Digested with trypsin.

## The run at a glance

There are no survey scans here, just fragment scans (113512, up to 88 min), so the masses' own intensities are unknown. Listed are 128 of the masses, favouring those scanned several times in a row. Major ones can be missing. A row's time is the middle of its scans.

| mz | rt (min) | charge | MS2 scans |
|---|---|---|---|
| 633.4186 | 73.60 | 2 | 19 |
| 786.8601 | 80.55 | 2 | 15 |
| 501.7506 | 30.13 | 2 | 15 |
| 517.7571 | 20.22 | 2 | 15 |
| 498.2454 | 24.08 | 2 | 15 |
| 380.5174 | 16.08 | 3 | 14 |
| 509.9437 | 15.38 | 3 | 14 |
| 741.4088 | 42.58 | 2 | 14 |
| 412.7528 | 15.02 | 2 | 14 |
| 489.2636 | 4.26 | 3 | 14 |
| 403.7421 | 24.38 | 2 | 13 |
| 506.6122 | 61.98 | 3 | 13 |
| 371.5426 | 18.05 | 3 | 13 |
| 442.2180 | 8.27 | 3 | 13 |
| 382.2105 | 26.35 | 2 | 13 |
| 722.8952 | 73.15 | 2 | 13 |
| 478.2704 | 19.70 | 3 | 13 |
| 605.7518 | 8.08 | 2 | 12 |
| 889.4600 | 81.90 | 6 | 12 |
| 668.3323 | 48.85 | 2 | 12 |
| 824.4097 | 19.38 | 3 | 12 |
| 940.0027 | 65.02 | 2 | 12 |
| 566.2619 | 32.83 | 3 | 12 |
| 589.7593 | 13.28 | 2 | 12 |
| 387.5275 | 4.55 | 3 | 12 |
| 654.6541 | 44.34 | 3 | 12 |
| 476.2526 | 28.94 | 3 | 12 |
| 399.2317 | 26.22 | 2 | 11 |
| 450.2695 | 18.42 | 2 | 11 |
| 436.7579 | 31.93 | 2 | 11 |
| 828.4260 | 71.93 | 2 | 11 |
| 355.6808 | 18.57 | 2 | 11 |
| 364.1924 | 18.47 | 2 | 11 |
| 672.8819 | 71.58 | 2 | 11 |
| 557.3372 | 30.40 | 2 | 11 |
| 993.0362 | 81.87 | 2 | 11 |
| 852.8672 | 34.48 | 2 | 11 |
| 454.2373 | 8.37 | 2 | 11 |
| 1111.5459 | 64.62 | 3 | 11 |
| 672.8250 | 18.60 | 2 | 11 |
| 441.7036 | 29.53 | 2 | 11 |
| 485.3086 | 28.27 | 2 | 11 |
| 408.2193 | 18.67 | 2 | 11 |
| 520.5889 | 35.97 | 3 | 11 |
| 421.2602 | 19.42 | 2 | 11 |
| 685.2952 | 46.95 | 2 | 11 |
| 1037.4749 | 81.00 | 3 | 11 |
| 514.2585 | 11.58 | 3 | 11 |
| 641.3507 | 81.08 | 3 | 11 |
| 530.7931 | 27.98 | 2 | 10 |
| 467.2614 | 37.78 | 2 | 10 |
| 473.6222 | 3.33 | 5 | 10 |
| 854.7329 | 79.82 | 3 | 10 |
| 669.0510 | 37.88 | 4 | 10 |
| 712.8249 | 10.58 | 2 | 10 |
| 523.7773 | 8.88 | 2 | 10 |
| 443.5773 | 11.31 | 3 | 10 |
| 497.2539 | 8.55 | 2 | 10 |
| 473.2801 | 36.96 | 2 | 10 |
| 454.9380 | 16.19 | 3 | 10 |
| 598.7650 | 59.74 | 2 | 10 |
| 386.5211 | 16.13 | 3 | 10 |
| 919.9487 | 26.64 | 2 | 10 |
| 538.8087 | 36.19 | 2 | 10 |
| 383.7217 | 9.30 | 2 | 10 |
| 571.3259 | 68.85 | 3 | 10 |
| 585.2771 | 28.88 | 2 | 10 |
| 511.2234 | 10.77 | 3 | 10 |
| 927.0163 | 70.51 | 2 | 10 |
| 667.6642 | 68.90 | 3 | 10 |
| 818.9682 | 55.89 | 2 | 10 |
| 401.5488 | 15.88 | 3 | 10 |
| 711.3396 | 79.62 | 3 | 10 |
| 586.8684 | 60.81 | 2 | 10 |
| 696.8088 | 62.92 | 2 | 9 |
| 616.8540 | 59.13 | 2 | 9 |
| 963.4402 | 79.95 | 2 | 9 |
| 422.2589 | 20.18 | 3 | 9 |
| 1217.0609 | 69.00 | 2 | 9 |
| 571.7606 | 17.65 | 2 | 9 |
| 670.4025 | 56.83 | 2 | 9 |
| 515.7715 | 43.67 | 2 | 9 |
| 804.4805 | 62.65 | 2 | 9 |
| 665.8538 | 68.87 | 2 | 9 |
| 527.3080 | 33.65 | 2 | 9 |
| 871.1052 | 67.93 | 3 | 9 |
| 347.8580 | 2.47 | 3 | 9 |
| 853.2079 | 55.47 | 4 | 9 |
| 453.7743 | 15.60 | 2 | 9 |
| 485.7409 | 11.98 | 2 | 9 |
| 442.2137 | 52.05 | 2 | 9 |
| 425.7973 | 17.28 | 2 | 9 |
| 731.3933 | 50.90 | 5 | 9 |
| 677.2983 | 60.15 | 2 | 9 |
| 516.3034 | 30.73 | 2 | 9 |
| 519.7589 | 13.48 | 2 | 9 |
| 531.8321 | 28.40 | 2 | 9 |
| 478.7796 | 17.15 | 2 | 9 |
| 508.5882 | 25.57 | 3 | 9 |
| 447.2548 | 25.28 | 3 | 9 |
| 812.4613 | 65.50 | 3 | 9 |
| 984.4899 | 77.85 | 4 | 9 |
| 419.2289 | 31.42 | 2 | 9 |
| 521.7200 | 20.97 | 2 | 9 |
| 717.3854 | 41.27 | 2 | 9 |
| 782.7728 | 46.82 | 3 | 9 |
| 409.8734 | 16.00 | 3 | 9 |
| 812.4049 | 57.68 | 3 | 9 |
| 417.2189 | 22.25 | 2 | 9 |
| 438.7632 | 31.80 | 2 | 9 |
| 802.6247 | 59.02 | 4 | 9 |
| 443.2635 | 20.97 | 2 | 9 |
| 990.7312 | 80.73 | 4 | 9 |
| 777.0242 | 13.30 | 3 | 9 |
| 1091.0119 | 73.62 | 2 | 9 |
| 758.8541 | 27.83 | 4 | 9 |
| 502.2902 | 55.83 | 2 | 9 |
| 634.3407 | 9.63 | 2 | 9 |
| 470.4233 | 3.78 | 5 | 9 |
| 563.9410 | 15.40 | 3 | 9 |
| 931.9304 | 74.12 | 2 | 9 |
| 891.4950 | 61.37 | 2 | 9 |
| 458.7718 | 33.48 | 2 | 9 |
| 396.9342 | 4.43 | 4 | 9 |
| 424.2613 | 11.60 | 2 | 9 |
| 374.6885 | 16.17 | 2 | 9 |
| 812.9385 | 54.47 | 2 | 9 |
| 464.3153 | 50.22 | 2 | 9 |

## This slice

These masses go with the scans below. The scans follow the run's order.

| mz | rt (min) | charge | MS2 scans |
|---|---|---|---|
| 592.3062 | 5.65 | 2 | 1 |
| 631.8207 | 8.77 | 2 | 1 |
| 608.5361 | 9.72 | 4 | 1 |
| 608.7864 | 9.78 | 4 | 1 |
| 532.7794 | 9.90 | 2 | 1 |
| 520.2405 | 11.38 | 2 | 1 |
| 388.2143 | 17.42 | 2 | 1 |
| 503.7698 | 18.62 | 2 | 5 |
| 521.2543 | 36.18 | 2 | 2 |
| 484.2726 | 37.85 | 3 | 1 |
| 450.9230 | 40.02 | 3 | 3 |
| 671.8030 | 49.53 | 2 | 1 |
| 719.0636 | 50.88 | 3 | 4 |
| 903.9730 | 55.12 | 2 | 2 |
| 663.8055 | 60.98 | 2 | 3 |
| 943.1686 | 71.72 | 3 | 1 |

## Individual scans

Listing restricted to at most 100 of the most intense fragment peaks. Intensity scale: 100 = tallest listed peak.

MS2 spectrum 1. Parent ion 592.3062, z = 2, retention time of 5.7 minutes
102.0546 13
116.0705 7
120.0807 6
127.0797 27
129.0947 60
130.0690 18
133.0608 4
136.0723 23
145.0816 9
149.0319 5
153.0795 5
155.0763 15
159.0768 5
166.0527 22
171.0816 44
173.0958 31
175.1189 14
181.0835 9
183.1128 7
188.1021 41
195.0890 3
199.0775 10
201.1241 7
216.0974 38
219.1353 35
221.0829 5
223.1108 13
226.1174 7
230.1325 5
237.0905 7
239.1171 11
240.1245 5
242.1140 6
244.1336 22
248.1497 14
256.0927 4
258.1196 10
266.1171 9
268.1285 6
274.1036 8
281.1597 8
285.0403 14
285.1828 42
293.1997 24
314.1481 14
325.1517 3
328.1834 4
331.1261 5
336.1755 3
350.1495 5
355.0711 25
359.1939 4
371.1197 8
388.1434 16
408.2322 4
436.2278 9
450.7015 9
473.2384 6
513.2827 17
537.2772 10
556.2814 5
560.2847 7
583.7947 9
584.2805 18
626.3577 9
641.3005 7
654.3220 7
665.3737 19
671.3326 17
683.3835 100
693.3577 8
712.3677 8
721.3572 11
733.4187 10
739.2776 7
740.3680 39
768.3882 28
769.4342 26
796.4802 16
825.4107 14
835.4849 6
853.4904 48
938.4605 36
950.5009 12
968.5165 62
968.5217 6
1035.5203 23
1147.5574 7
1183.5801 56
Candidate peptides:
  NTN(deam)GIGIQHTK (99%)
Peak labels:
y_6 683.3835
y_9 968.5165
y_8 853.4904
a_2 188.1021
b_2 216.0974
y_6-H2O 665.3737
b_7 671.3326
y_4 513.2827
y_7 796.4802
b_4 388.1434
y_9-H2O 950.5009
y_5 626.3577
precursor-NH3++ 583.7947
internal-GIQH 436.2278
internal-TN(deam)G 274.1036
b_4-NH3 371.1197
b_7-NH3 654.3220
y_8-H2O 835.4849
b_3 331.1261
internal-TN(deam)G-H2O 256.0927

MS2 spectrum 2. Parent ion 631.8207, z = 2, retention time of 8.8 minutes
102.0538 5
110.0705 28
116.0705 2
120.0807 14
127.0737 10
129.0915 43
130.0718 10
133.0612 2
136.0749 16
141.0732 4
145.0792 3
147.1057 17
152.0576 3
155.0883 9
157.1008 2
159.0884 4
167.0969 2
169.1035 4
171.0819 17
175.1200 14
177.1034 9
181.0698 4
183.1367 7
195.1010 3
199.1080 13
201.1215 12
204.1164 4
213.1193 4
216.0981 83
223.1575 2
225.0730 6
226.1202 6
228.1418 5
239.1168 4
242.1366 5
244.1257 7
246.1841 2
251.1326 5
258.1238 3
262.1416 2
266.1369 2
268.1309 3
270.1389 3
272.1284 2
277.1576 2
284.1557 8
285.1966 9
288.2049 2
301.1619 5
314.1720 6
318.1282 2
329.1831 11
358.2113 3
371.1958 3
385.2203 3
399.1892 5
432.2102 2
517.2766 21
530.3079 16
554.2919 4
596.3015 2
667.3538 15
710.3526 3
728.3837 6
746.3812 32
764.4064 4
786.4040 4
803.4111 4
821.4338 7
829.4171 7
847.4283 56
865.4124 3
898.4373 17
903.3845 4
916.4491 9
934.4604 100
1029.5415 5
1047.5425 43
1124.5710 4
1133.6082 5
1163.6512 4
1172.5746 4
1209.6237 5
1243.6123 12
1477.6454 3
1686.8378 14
Candidate peptides:
  TNLSTDTGANLR (99%)
Peak labels:
y_9 934.4604
b_2 216.0981
y_8 847.4283
y_10 1047.5425
y_7 746.3812
y_5 530.3079
y_1 175.1200
b_3 329.1831
y_9-H2O 916.4491
y_8-H2O 829.4171
b_4-NH3 399.1892
y_10-H2O 1029.5415
y_3-NH3 385.2203
internal-TDT 318.1282
y_2 288.2049

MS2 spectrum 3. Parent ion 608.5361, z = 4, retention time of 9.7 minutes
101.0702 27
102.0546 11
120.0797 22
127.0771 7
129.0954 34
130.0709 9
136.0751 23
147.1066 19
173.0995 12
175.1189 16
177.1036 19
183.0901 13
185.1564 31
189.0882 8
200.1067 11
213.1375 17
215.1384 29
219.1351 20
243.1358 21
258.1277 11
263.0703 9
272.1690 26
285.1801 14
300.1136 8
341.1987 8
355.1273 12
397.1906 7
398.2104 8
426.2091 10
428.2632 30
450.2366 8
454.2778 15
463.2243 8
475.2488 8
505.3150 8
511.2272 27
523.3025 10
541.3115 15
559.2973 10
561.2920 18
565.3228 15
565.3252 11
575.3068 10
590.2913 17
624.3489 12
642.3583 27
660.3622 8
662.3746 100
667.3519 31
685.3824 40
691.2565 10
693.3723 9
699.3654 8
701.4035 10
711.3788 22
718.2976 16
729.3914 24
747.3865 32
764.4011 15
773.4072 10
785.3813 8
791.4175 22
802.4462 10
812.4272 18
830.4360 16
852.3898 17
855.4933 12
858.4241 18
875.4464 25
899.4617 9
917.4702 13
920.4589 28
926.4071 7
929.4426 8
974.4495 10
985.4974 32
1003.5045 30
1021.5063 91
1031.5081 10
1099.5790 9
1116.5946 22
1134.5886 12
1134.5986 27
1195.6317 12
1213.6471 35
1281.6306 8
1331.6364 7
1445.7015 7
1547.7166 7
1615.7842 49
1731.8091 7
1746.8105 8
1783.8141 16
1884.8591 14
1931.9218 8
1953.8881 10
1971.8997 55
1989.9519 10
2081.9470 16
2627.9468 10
Candidate peptides:
  RPSLSTSTSNDMM(ox)VDEPHGVPR picked at isotope +2 (55%)
  RPSLSTSTSNDM(ox)MVDEPHGVPR picked at isotope +2 (40%)
Too few site-determining ions to place the modification firmly.
Peak labels for the first candidate:
y_6 662.3746
y_4 428.2632
b_6 642.3583
y_2 272.1690
b_7 729.3914
y_7 791.4175
b_7-H2O 711.3788
b_8-H2O 812.4272
y_1 175.1189
b_8 830.4360
b_4 454.2778
b_5 541.3115
y_5 565.3228
b_9 917.4702
b_6-H2O 624.3489
imm E 102.0546
b_5-H2O 523.3025
y_7-H2O 773.4072
b_10 1031.5081
a_8 802.4462
b_9-H2O 899.4617
b_9-H2O++ 450.2366
b_3 341.1987

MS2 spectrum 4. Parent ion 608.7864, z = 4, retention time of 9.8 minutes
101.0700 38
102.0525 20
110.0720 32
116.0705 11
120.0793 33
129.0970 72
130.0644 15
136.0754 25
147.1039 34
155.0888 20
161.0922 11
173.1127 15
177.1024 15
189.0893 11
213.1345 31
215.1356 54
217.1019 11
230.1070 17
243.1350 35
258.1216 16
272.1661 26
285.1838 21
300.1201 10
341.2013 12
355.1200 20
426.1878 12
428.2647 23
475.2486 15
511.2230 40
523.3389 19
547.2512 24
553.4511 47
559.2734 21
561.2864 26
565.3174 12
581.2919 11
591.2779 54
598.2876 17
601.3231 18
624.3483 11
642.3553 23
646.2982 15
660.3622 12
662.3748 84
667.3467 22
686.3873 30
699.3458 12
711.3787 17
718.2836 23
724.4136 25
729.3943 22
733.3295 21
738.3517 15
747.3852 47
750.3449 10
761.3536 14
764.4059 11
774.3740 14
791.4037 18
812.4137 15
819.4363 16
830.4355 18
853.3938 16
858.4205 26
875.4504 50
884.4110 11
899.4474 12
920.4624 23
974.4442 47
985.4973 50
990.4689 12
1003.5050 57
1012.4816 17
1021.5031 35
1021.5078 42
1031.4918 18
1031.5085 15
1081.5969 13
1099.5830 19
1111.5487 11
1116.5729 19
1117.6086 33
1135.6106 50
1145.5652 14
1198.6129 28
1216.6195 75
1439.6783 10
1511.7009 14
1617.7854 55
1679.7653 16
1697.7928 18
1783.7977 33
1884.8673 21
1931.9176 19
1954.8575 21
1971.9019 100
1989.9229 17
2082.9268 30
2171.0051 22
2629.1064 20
Candidate peptides:
  RPSLSTSTSNDMM(ox)VDEPHGVPR picked at isotope +3 (50%)
  RPSLSTSTSNDM(ox)MVDEPHGVPR picked at isotope +3 (40%)
Too few site-determining ions to place the modification firmly.
Peak labels for the first candidate:
y_6 662.3748
imm H 110.0720
y_4 428.2647
b_6 642.3553
b_7 729.3943
y_7 791.4037
b_8 830.4355
b_7-H2O 711.3787
b_8-H2O 812.4137
b_10 1031.5085
y_7-NH3 774.3740
b_9-H2O 899.4474
y_5 565.3174
b_6-H2O 624.3483

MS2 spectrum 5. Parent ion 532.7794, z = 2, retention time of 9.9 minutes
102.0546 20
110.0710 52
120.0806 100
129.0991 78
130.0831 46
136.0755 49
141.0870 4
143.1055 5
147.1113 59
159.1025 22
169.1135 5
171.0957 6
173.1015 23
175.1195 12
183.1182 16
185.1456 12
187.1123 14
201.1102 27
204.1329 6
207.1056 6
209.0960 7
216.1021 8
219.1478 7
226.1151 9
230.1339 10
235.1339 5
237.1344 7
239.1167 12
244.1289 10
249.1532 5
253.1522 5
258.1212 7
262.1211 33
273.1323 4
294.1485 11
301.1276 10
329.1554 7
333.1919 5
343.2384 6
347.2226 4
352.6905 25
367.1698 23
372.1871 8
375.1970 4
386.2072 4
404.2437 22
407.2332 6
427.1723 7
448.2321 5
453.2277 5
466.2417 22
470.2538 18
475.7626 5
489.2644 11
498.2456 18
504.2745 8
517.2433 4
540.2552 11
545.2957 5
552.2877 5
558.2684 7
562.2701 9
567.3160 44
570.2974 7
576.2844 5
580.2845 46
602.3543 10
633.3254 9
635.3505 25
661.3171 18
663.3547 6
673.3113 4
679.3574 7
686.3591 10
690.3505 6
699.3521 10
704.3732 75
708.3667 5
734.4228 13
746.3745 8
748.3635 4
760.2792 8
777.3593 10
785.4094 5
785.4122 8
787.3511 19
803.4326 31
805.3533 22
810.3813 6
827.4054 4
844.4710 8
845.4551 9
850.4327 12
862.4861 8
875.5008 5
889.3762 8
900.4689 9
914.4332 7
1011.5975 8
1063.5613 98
Candidate peptides:
  GGFVHYGSIK (99%)
Peak labels:
imm F 120.0806
y_6 704.3732
y_1 147.1113
imm H 110.0710
imm Y 136.0755
y_5 567.3160
b_3 262.1211
y_7 803.4326
y_6++ 352.6905
b_8 805.3533
y_4 404.2437
b_8-H2O 787.3511
b_5 498.2456
a_5 470.2538
b_6 661.3171
y_6-H2O 686.3591
y_9++ 504.2745
y_8++ 475.7626
y_3 347.2226

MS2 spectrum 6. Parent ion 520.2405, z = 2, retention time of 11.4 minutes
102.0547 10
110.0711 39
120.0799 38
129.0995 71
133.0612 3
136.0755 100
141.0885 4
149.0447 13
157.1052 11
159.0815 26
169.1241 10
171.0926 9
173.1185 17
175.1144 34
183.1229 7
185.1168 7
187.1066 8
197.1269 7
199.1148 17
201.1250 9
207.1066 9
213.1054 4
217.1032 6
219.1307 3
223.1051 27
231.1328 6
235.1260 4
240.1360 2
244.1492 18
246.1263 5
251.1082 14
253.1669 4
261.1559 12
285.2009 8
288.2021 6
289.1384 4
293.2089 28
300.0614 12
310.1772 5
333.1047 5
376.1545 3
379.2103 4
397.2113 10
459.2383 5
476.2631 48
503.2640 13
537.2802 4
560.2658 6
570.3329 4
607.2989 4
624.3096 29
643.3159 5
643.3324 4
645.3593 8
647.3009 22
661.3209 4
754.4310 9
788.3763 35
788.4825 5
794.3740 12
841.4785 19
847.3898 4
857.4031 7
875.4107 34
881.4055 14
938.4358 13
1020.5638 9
Candidate peptides:
  TGSFSYSYK (98%)
Peak labels:
imm Y 136.0755
imm F 120.0799
y_5 647.3009
y_7 881.4055
y_8 938.4358
y_6 794.3740
y_3 397.2113
y_4 560.2658
y_2 310.1772

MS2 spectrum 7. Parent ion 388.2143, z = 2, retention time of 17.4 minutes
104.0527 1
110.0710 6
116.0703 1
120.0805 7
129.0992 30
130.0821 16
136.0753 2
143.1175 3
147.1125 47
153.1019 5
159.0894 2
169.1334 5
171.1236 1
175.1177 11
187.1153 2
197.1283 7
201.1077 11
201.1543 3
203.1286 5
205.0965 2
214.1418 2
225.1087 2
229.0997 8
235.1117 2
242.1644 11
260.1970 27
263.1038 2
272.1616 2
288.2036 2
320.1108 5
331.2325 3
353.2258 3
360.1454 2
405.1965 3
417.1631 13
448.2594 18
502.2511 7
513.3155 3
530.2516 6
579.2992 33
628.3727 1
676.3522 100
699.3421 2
Candidate peptides:
  VPMMGIK (95%)
Peak labels:
y_6 676.3522
y_1 147.1125
y_5 579.2992
y_2 260.1970
y_4 448.2594
internal-PMMG 417.1631
internal-PM-CO 201.1077
internal-PM 229.0997
b_2 197.1283
a_2 169.1334
internal-MMG 320.1108
imm M 104.0527

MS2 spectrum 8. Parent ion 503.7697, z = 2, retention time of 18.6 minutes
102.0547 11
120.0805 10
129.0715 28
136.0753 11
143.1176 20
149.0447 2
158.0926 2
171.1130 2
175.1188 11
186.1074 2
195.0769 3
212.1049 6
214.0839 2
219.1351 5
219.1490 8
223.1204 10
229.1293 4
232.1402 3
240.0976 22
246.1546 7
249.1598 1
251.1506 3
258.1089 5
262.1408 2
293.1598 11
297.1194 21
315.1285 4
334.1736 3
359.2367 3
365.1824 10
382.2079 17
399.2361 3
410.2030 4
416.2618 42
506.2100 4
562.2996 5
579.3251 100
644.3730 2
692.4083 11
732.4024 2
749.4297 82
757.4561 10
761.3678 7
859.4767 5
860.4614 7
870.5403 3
Candidate peptides:
  EQGIYGLAR (99%)
Peak labels:
y_5 579.3251
y_7 749.4297
y_4 416.2618
b_2-H2O 240.0976
b_3-H2O 297.1194
internal-GI-CO 143.1176
imm Y 136.0753
y_6 692.4083
a_1 102.0547
y_1 175.1188
y_2 246.1546
y_8-NH3 860.4614
b_2 258.1089
y_5-NH3 562.2996
y_2-NH3 229.1293
b_3 315.1285
b_4-H2O 410.2030
y_3 359.2367
internal-GIY 334.1736
y_4-NH3 399.2361
y_1-NH3 158.0926
internal-GI 171.1130
y_7-NH3 732.4024

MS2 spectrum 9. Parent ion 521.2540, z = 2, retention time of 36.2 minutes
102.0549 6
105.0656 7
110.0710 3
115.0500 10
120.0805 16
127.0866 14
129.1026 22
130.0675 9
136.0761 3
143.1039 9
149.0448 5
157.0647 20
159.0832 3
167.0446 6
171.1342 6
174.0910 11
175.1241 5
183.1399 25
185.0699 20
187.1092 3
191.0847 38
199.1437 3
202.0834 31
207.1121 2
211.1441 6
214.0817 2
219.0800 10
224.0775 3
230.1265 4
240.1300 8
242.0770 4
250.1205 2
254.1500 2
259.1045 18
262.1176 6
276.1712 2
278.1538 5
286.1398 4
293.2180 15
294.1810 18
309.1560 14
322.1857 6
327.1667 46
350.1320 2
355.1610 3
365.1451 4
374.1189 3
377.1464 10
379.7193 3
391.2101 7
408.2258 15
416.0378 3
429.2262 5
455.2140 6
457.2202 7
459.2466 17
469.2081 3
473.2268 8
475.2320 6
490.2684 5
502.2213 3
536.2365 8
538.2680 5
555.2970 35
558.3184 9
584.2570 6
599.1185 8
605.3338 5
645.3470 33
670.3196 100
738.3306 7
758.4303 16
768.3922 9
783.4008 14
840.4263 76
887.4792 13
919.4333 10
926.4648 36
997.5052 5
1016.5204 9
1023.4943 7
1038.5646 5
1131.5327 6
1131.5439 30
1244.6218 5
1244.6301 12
Candidate peptides:
  SNGLDFNFK (99%)
Peak labels:
y_5 670.3196
y_7 840.4263
y_4 555.2970
b_2 202.0834
y_1-H2O 129.1026
y_2 294.1810
b_3 259.1045
imm F 120.0805
y_3 408.2258
y_6 783.4008
internal-DFN 377.1464
y_4-NH3 538.2680
y_4++ 278.1538
b_3-NH3 242.0770
internal-GLD 286.1398
b_5-H2O 469.2081
b_4-NH3 355.1610
y_2-H2O 276.1712

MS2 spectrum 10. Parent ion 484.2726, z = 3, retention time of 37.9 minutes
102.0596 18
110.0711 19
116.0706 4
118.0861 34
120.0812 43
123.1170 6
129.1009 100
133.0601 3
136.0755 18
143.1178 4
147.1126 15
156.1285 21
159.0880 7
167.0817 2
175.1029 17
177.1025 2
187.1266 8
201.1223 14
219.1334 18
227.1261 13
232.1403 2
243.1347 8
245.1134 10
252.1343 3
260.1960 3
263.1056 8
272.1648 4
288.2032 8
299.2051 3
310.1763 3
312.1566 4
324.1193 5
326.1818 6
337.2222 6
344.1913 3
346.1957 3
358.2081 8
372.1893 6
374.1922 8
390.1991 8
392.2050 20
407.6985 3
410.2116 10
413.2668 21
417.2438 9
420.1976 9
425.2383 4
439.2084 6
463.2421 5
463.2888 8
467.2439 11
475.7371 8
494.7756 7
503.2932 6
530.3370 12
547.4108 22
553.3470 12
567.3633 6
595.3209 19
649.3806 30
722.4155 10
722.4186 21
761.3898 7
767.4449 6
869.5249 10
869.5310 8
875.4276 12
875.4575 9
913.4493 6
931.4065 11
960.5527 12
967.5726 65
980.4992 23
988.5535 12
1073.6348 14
Candidate peptides:
  KVAGFKDEILETV picked at isotope +2 (85%)
Peak labels:
imm F 120.0812
y_1 118.0861
y_2 219.1334
y_2-H2O 201.1223
b_9 988.5535
a_9 960.5527
b_8 875.4575
b_9++ 494.7756
b_5 503.2932
b_3 299.2051

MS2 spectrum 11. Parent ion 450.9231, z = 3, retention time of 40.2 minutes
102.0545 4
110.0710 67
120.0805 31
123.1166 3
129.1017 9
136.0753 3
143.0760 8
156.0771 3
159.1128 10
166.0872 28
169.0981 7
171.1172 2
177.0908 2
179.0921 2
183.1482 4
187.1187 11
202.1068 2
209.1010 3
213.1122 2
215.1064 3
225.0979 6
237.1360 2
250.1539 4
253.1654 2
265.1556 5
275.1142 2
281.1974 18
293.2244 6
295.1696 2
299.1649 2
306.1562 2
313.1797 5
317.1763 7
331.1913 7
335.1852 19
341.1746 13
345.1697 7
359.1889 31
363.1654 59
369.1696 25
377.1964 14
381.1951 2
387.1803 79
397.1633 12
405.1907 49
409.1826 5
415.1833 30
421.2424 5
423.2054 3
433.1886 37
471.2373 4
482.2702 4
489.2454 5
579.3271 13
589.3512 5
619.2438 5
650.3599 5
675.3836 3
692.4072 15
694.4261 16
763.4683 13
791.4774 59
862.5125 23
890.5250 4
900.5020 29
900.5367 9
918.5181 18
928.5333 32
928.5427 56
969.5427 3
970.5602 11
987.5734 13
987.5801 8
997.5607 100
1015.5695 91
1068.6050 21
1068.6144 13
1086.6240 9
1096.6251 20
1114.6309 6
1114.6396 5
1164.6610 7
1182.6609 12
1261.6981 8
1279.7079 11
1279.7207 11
Candidate peptides:
  APIRPDIVHSVF (60%)
Peak labels:
imm H 110.0710
imm F 120.0805
y_1 166.0872
b_8 862.5125
b_10-H2O 1068.6050
y_10 1182.6609
y_11 1279.7207
b_10 1086.6240
y_11-H2O 1261.6981
b_6-NH3++ 317.1763
y_10-H2O 1164.6610
b_2 169.0981
y_2 265.1556
b_6 650.3599
y_4 489.2454
y_4-H2O 471.2373

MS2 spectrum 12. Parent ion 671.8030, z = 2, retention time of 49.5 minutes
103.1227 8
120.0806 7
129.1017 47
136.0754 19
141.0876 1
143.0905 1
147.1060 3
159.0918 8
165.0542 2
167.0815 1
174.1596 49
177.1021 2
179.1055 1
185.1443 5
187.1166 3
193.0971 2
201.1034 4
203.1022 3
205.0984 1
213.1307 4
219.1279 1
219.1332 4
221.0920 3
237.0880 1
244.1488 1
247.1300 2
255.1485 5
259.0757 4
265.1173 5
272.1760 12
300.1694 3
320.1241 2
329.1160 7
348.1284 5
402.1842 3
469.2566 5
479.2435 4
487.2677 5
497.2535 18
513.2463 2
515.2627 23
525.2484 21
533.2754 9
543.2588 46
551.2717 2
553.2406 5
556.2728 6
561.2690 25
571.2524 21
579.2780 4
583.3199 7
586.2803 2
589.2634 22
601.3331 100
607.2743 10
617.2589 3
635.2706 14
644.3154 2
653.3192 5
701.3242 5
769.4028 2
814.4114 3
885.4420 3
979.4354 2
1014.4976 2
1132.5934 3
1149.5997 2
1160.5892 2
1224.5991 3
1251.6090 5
Candidate peptides:
  WLSGEQLAEM(ox)Y (60%)
Peak labels:
imm Y 136.0754
a_2 272.1760
imm W 159.0918
y_2 329.1160
y_2-CH4SO 265.1173
b_6 701.3242
b_7 814.4114
b_8 885.4420
b_2 300.1694
b_9 1014.4976
y_9-CH4SO 979.4354

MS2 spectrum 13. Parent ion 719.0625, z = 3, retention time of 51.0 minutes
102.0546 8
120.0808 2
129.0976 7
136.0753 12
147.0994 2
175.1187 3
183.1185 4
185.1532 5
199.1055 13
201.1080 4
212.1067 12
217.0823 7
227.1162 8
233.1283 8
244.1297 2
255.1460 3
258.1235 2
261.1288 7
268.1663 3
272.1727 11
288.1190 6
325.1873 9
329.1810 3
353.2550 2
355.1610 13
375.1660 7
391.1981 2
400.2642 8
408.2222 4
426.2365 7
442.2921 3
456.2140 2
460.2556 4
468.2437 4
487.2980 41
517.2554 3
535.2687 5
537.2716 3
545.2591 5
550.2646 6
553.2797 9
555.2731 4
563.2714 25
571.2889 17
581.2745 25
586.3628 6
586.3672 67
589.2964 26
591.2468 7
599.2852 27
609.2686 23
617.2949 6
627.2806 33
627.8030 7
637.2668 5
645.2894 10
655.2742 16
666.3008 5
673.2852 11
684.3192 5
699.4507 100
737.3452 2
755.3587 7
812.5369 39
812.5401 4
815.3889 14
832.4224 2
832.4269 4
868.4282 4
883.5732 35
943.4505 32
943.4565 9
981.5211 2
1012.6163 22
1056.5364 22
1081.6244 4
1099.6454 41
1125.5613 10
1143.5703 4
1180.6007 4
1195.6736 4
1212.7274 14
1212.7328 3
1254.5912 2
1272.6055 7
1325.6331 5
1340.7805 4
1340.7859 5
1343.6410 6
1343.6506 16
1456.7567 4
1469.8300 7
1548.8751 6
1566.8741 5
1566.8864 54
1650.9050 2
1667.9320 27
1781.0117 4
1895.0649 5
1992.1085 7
Candidate peptides:
  YPNLTPEQLSEAIIVSKPR (99%)
Peak labels:
y_6 699.4507
y_5 586.3672
y_14 1566.8864
y_4 487.2980
y_10 1099.6454
y_7 812.5369
y_8 883.5732
b_8 943.4505
y_15 1667.9320
b_5 589.2964
b_9 1056.5364
y_9 1012.6163
b_5-H2O 571.2889
b_12 1343.6506
b_7 815.3889
internal-PEQ 355.1610
internal-TP 199.1055
imm Y 136.0753
y_2 272.1727
b_10-H2O 1125.5613
internal-PNL 325.1873
imm E 102.0546
y_3 400.2642
a_2 233.1283
y_18 1992.1085
internal-PNLT 426.2365
y_13 1469.8300
b_11 1272.6055
b_3 375.1660
internal-SE 217.0823
internal-SEA 288.1190
y_14-H2O 1548.8751
y_17 1895.0649
y_12 1340.7859
internal-PEQLSE 684.3192
b_12-H2O 1325.6331
internal-PEQL 468.2437
b_10 1143.5703
internal-PEQLS 555.2731
y_16 1781.0117
y_10-H2O 1081.6244
y_8++ 442.2921
y_1 175.1187
y_2-NH3 255.1460
y_11 1212.7328
internal-NLT 329.1810
b_11-H2O 1254.5912

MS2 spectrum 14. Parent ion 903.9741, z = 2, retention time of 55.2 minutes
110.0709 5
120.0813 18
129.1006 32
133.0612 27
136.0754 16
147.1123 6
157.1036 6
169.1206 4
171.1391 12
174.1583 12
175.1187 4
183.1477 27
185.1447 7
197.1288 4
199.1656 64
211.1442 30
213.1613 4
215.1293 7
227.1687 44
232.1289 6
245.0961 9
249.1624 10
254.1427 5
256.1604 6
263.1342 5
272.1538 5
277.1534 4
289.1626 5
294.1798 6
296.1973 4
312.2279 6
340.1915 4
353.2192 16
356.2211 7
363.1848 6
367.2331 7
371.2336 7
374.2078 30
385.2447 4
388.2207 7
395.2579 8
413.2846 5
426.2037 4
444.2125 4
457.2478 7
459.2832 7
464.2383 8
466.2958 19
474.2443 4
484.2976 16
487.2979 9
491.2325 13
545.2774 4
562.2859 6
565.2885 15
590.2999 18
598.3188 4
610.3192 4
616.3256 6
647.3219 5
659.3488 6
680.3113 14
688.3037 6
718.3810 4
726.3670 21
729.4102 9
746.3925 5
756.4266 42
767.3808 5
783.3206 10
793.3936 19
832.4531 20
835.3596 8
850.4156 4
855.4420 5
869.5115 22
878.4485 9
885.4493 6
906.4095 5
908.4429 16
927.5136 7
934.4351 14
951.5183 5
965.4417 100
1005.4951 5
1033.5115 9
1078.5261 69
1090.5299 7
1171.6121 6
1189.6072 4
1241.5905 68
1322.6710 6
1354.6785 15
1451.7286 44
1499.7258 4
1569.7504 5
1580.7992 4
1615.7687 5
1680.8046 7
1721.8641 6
Candidate peptides:
  LLEPLYIGDIDTTSEK (99%)
Peak labels:
y_9 965.4417
y_10 1078.5261
y_11 1241.5905
y_13 1451.7286
y_1-H2O 129.1006
internal-PLY 374.2078
y_13++ 726.3670
y_7 793.3936
imm Y 136.0754
y_12 1354.6785
y_5 565.2885
y_6 680.3113
b_6 729.4102
y_4 464.2383
b_3 356.2211
y_3 363.1848
y_1 147.1123

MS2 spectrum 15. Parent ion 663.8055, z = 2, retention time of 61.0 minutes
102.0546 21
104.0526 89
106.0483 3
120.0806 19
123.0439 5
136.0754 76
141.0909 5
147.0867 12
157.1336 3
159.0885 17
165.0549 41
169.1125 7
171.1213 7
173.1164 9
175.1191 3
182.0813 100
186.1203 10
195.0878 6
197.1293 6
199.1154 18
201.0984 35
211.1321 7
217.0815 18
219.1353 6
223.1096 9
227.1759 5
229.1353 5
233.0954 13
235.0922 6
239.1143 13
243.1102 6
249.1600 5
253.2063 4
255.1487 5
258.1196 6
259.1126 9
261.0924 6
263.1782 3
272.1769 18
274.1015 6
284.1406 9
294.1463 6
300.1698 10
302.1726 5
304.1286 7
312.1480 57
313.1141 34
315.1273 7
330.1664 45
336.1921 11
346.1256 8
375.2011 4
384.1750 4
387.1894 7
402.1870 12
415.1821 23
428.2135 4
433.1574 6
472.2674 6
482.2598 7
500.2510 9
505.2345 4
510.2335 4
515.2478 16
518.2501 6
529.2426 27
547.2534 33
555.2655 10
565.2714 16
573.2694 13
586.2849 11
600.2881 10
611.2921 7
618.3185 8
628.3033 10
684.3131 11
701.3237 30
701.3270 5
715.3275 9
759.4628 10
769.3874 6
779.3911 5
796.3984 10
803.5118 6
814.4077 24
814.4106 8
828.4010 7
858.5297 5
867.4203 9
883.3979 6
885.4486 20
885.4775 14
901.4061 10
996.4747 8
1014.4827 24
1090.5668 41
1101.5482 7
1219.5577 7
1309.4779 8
Candidate peptides:
  WLSGEQLAEMY (99%)
Peak labels:
y_1 182.0813
imm M 104.0526
imm Y 136.0754
b_6 701.3237
b_9 1014.4827
imm E 102.0546
b_8 885.4486
a_2 272.1769
b_5 573.2694
b_7-H2O 796.3984
b_5-H2O 555.2655
b_2 300.1698
b_8-H2O 867.4203
b_9-H2O 996.4747
b_7 814.4106
internal-LSGE 387.1894
internal-SGE 274.1015
y_7 883.3979
internal-GEQL 428.2135

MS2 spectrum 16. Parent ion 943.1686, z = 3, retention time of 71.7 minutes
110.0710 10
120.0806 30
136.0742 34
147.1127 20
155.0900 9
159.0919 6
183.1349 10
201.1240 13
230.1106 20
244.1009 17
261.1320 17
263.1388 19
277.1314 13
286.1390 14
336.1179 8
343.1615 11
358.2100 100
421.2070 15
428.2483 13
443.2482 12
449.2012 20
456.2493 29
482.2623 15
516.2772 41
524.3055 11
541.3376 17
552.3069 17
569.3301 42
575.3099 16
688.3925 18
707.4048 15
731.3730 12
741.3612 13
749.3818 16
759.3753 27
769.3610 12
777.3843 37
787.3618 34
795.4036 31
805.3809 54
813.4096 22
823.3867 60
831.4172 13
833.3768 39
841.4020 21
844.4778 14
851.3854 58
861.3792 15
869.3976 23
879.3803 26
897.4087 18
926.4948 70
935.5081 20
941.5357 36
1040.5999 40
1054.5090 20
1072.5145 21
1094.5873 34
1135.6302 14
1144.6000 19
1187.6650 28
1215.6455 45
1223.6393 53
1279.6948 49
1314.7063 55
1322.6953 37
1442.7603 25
Candidate peptides: not identified

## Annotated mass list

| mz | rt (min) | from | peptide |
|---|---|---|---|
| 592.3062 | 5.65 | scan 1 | NTN(deam)GIGIQHTK |
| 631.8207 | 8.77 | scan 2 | TNLSTDTGANLR |
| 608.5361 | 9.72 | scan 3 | RPSLSTSTSNDMM(ox)VDEPHGVPR picked at isotope +2 (site uncertain) |
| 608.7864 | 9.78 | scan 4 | RPSLSTSTSNDMM(ox)VDEPHGVPR picked at isotope +3 (site uncertain) |
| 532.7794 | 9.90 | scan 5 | GGFVHYGSIK |
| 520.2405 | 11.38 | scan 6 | TGSFSYSYK |
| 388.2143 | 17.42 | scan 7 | VPMMGIK |
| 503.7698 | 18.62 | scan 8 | EQGIYGLAR |
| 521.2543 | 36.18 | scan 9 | SNGLDFNFK |
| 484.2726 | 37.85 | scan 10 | KVAGFKDEILETV picked at isotope +2 |
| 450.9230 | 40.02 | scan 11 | APIRPDIVHSVF (uncertain) |
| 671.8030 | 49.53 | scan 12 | WLSGEQLAEM(ox)Y (uncertain) |
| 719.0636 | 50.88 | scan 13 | YPNLTPEQLSEAIIVSKPR |
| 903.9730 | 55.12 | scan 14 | LLEPLYIGDIDTTSEK |
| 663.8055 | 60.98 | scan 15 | WLSGEQLAEMY |
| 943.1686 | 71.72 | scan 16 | not assigned |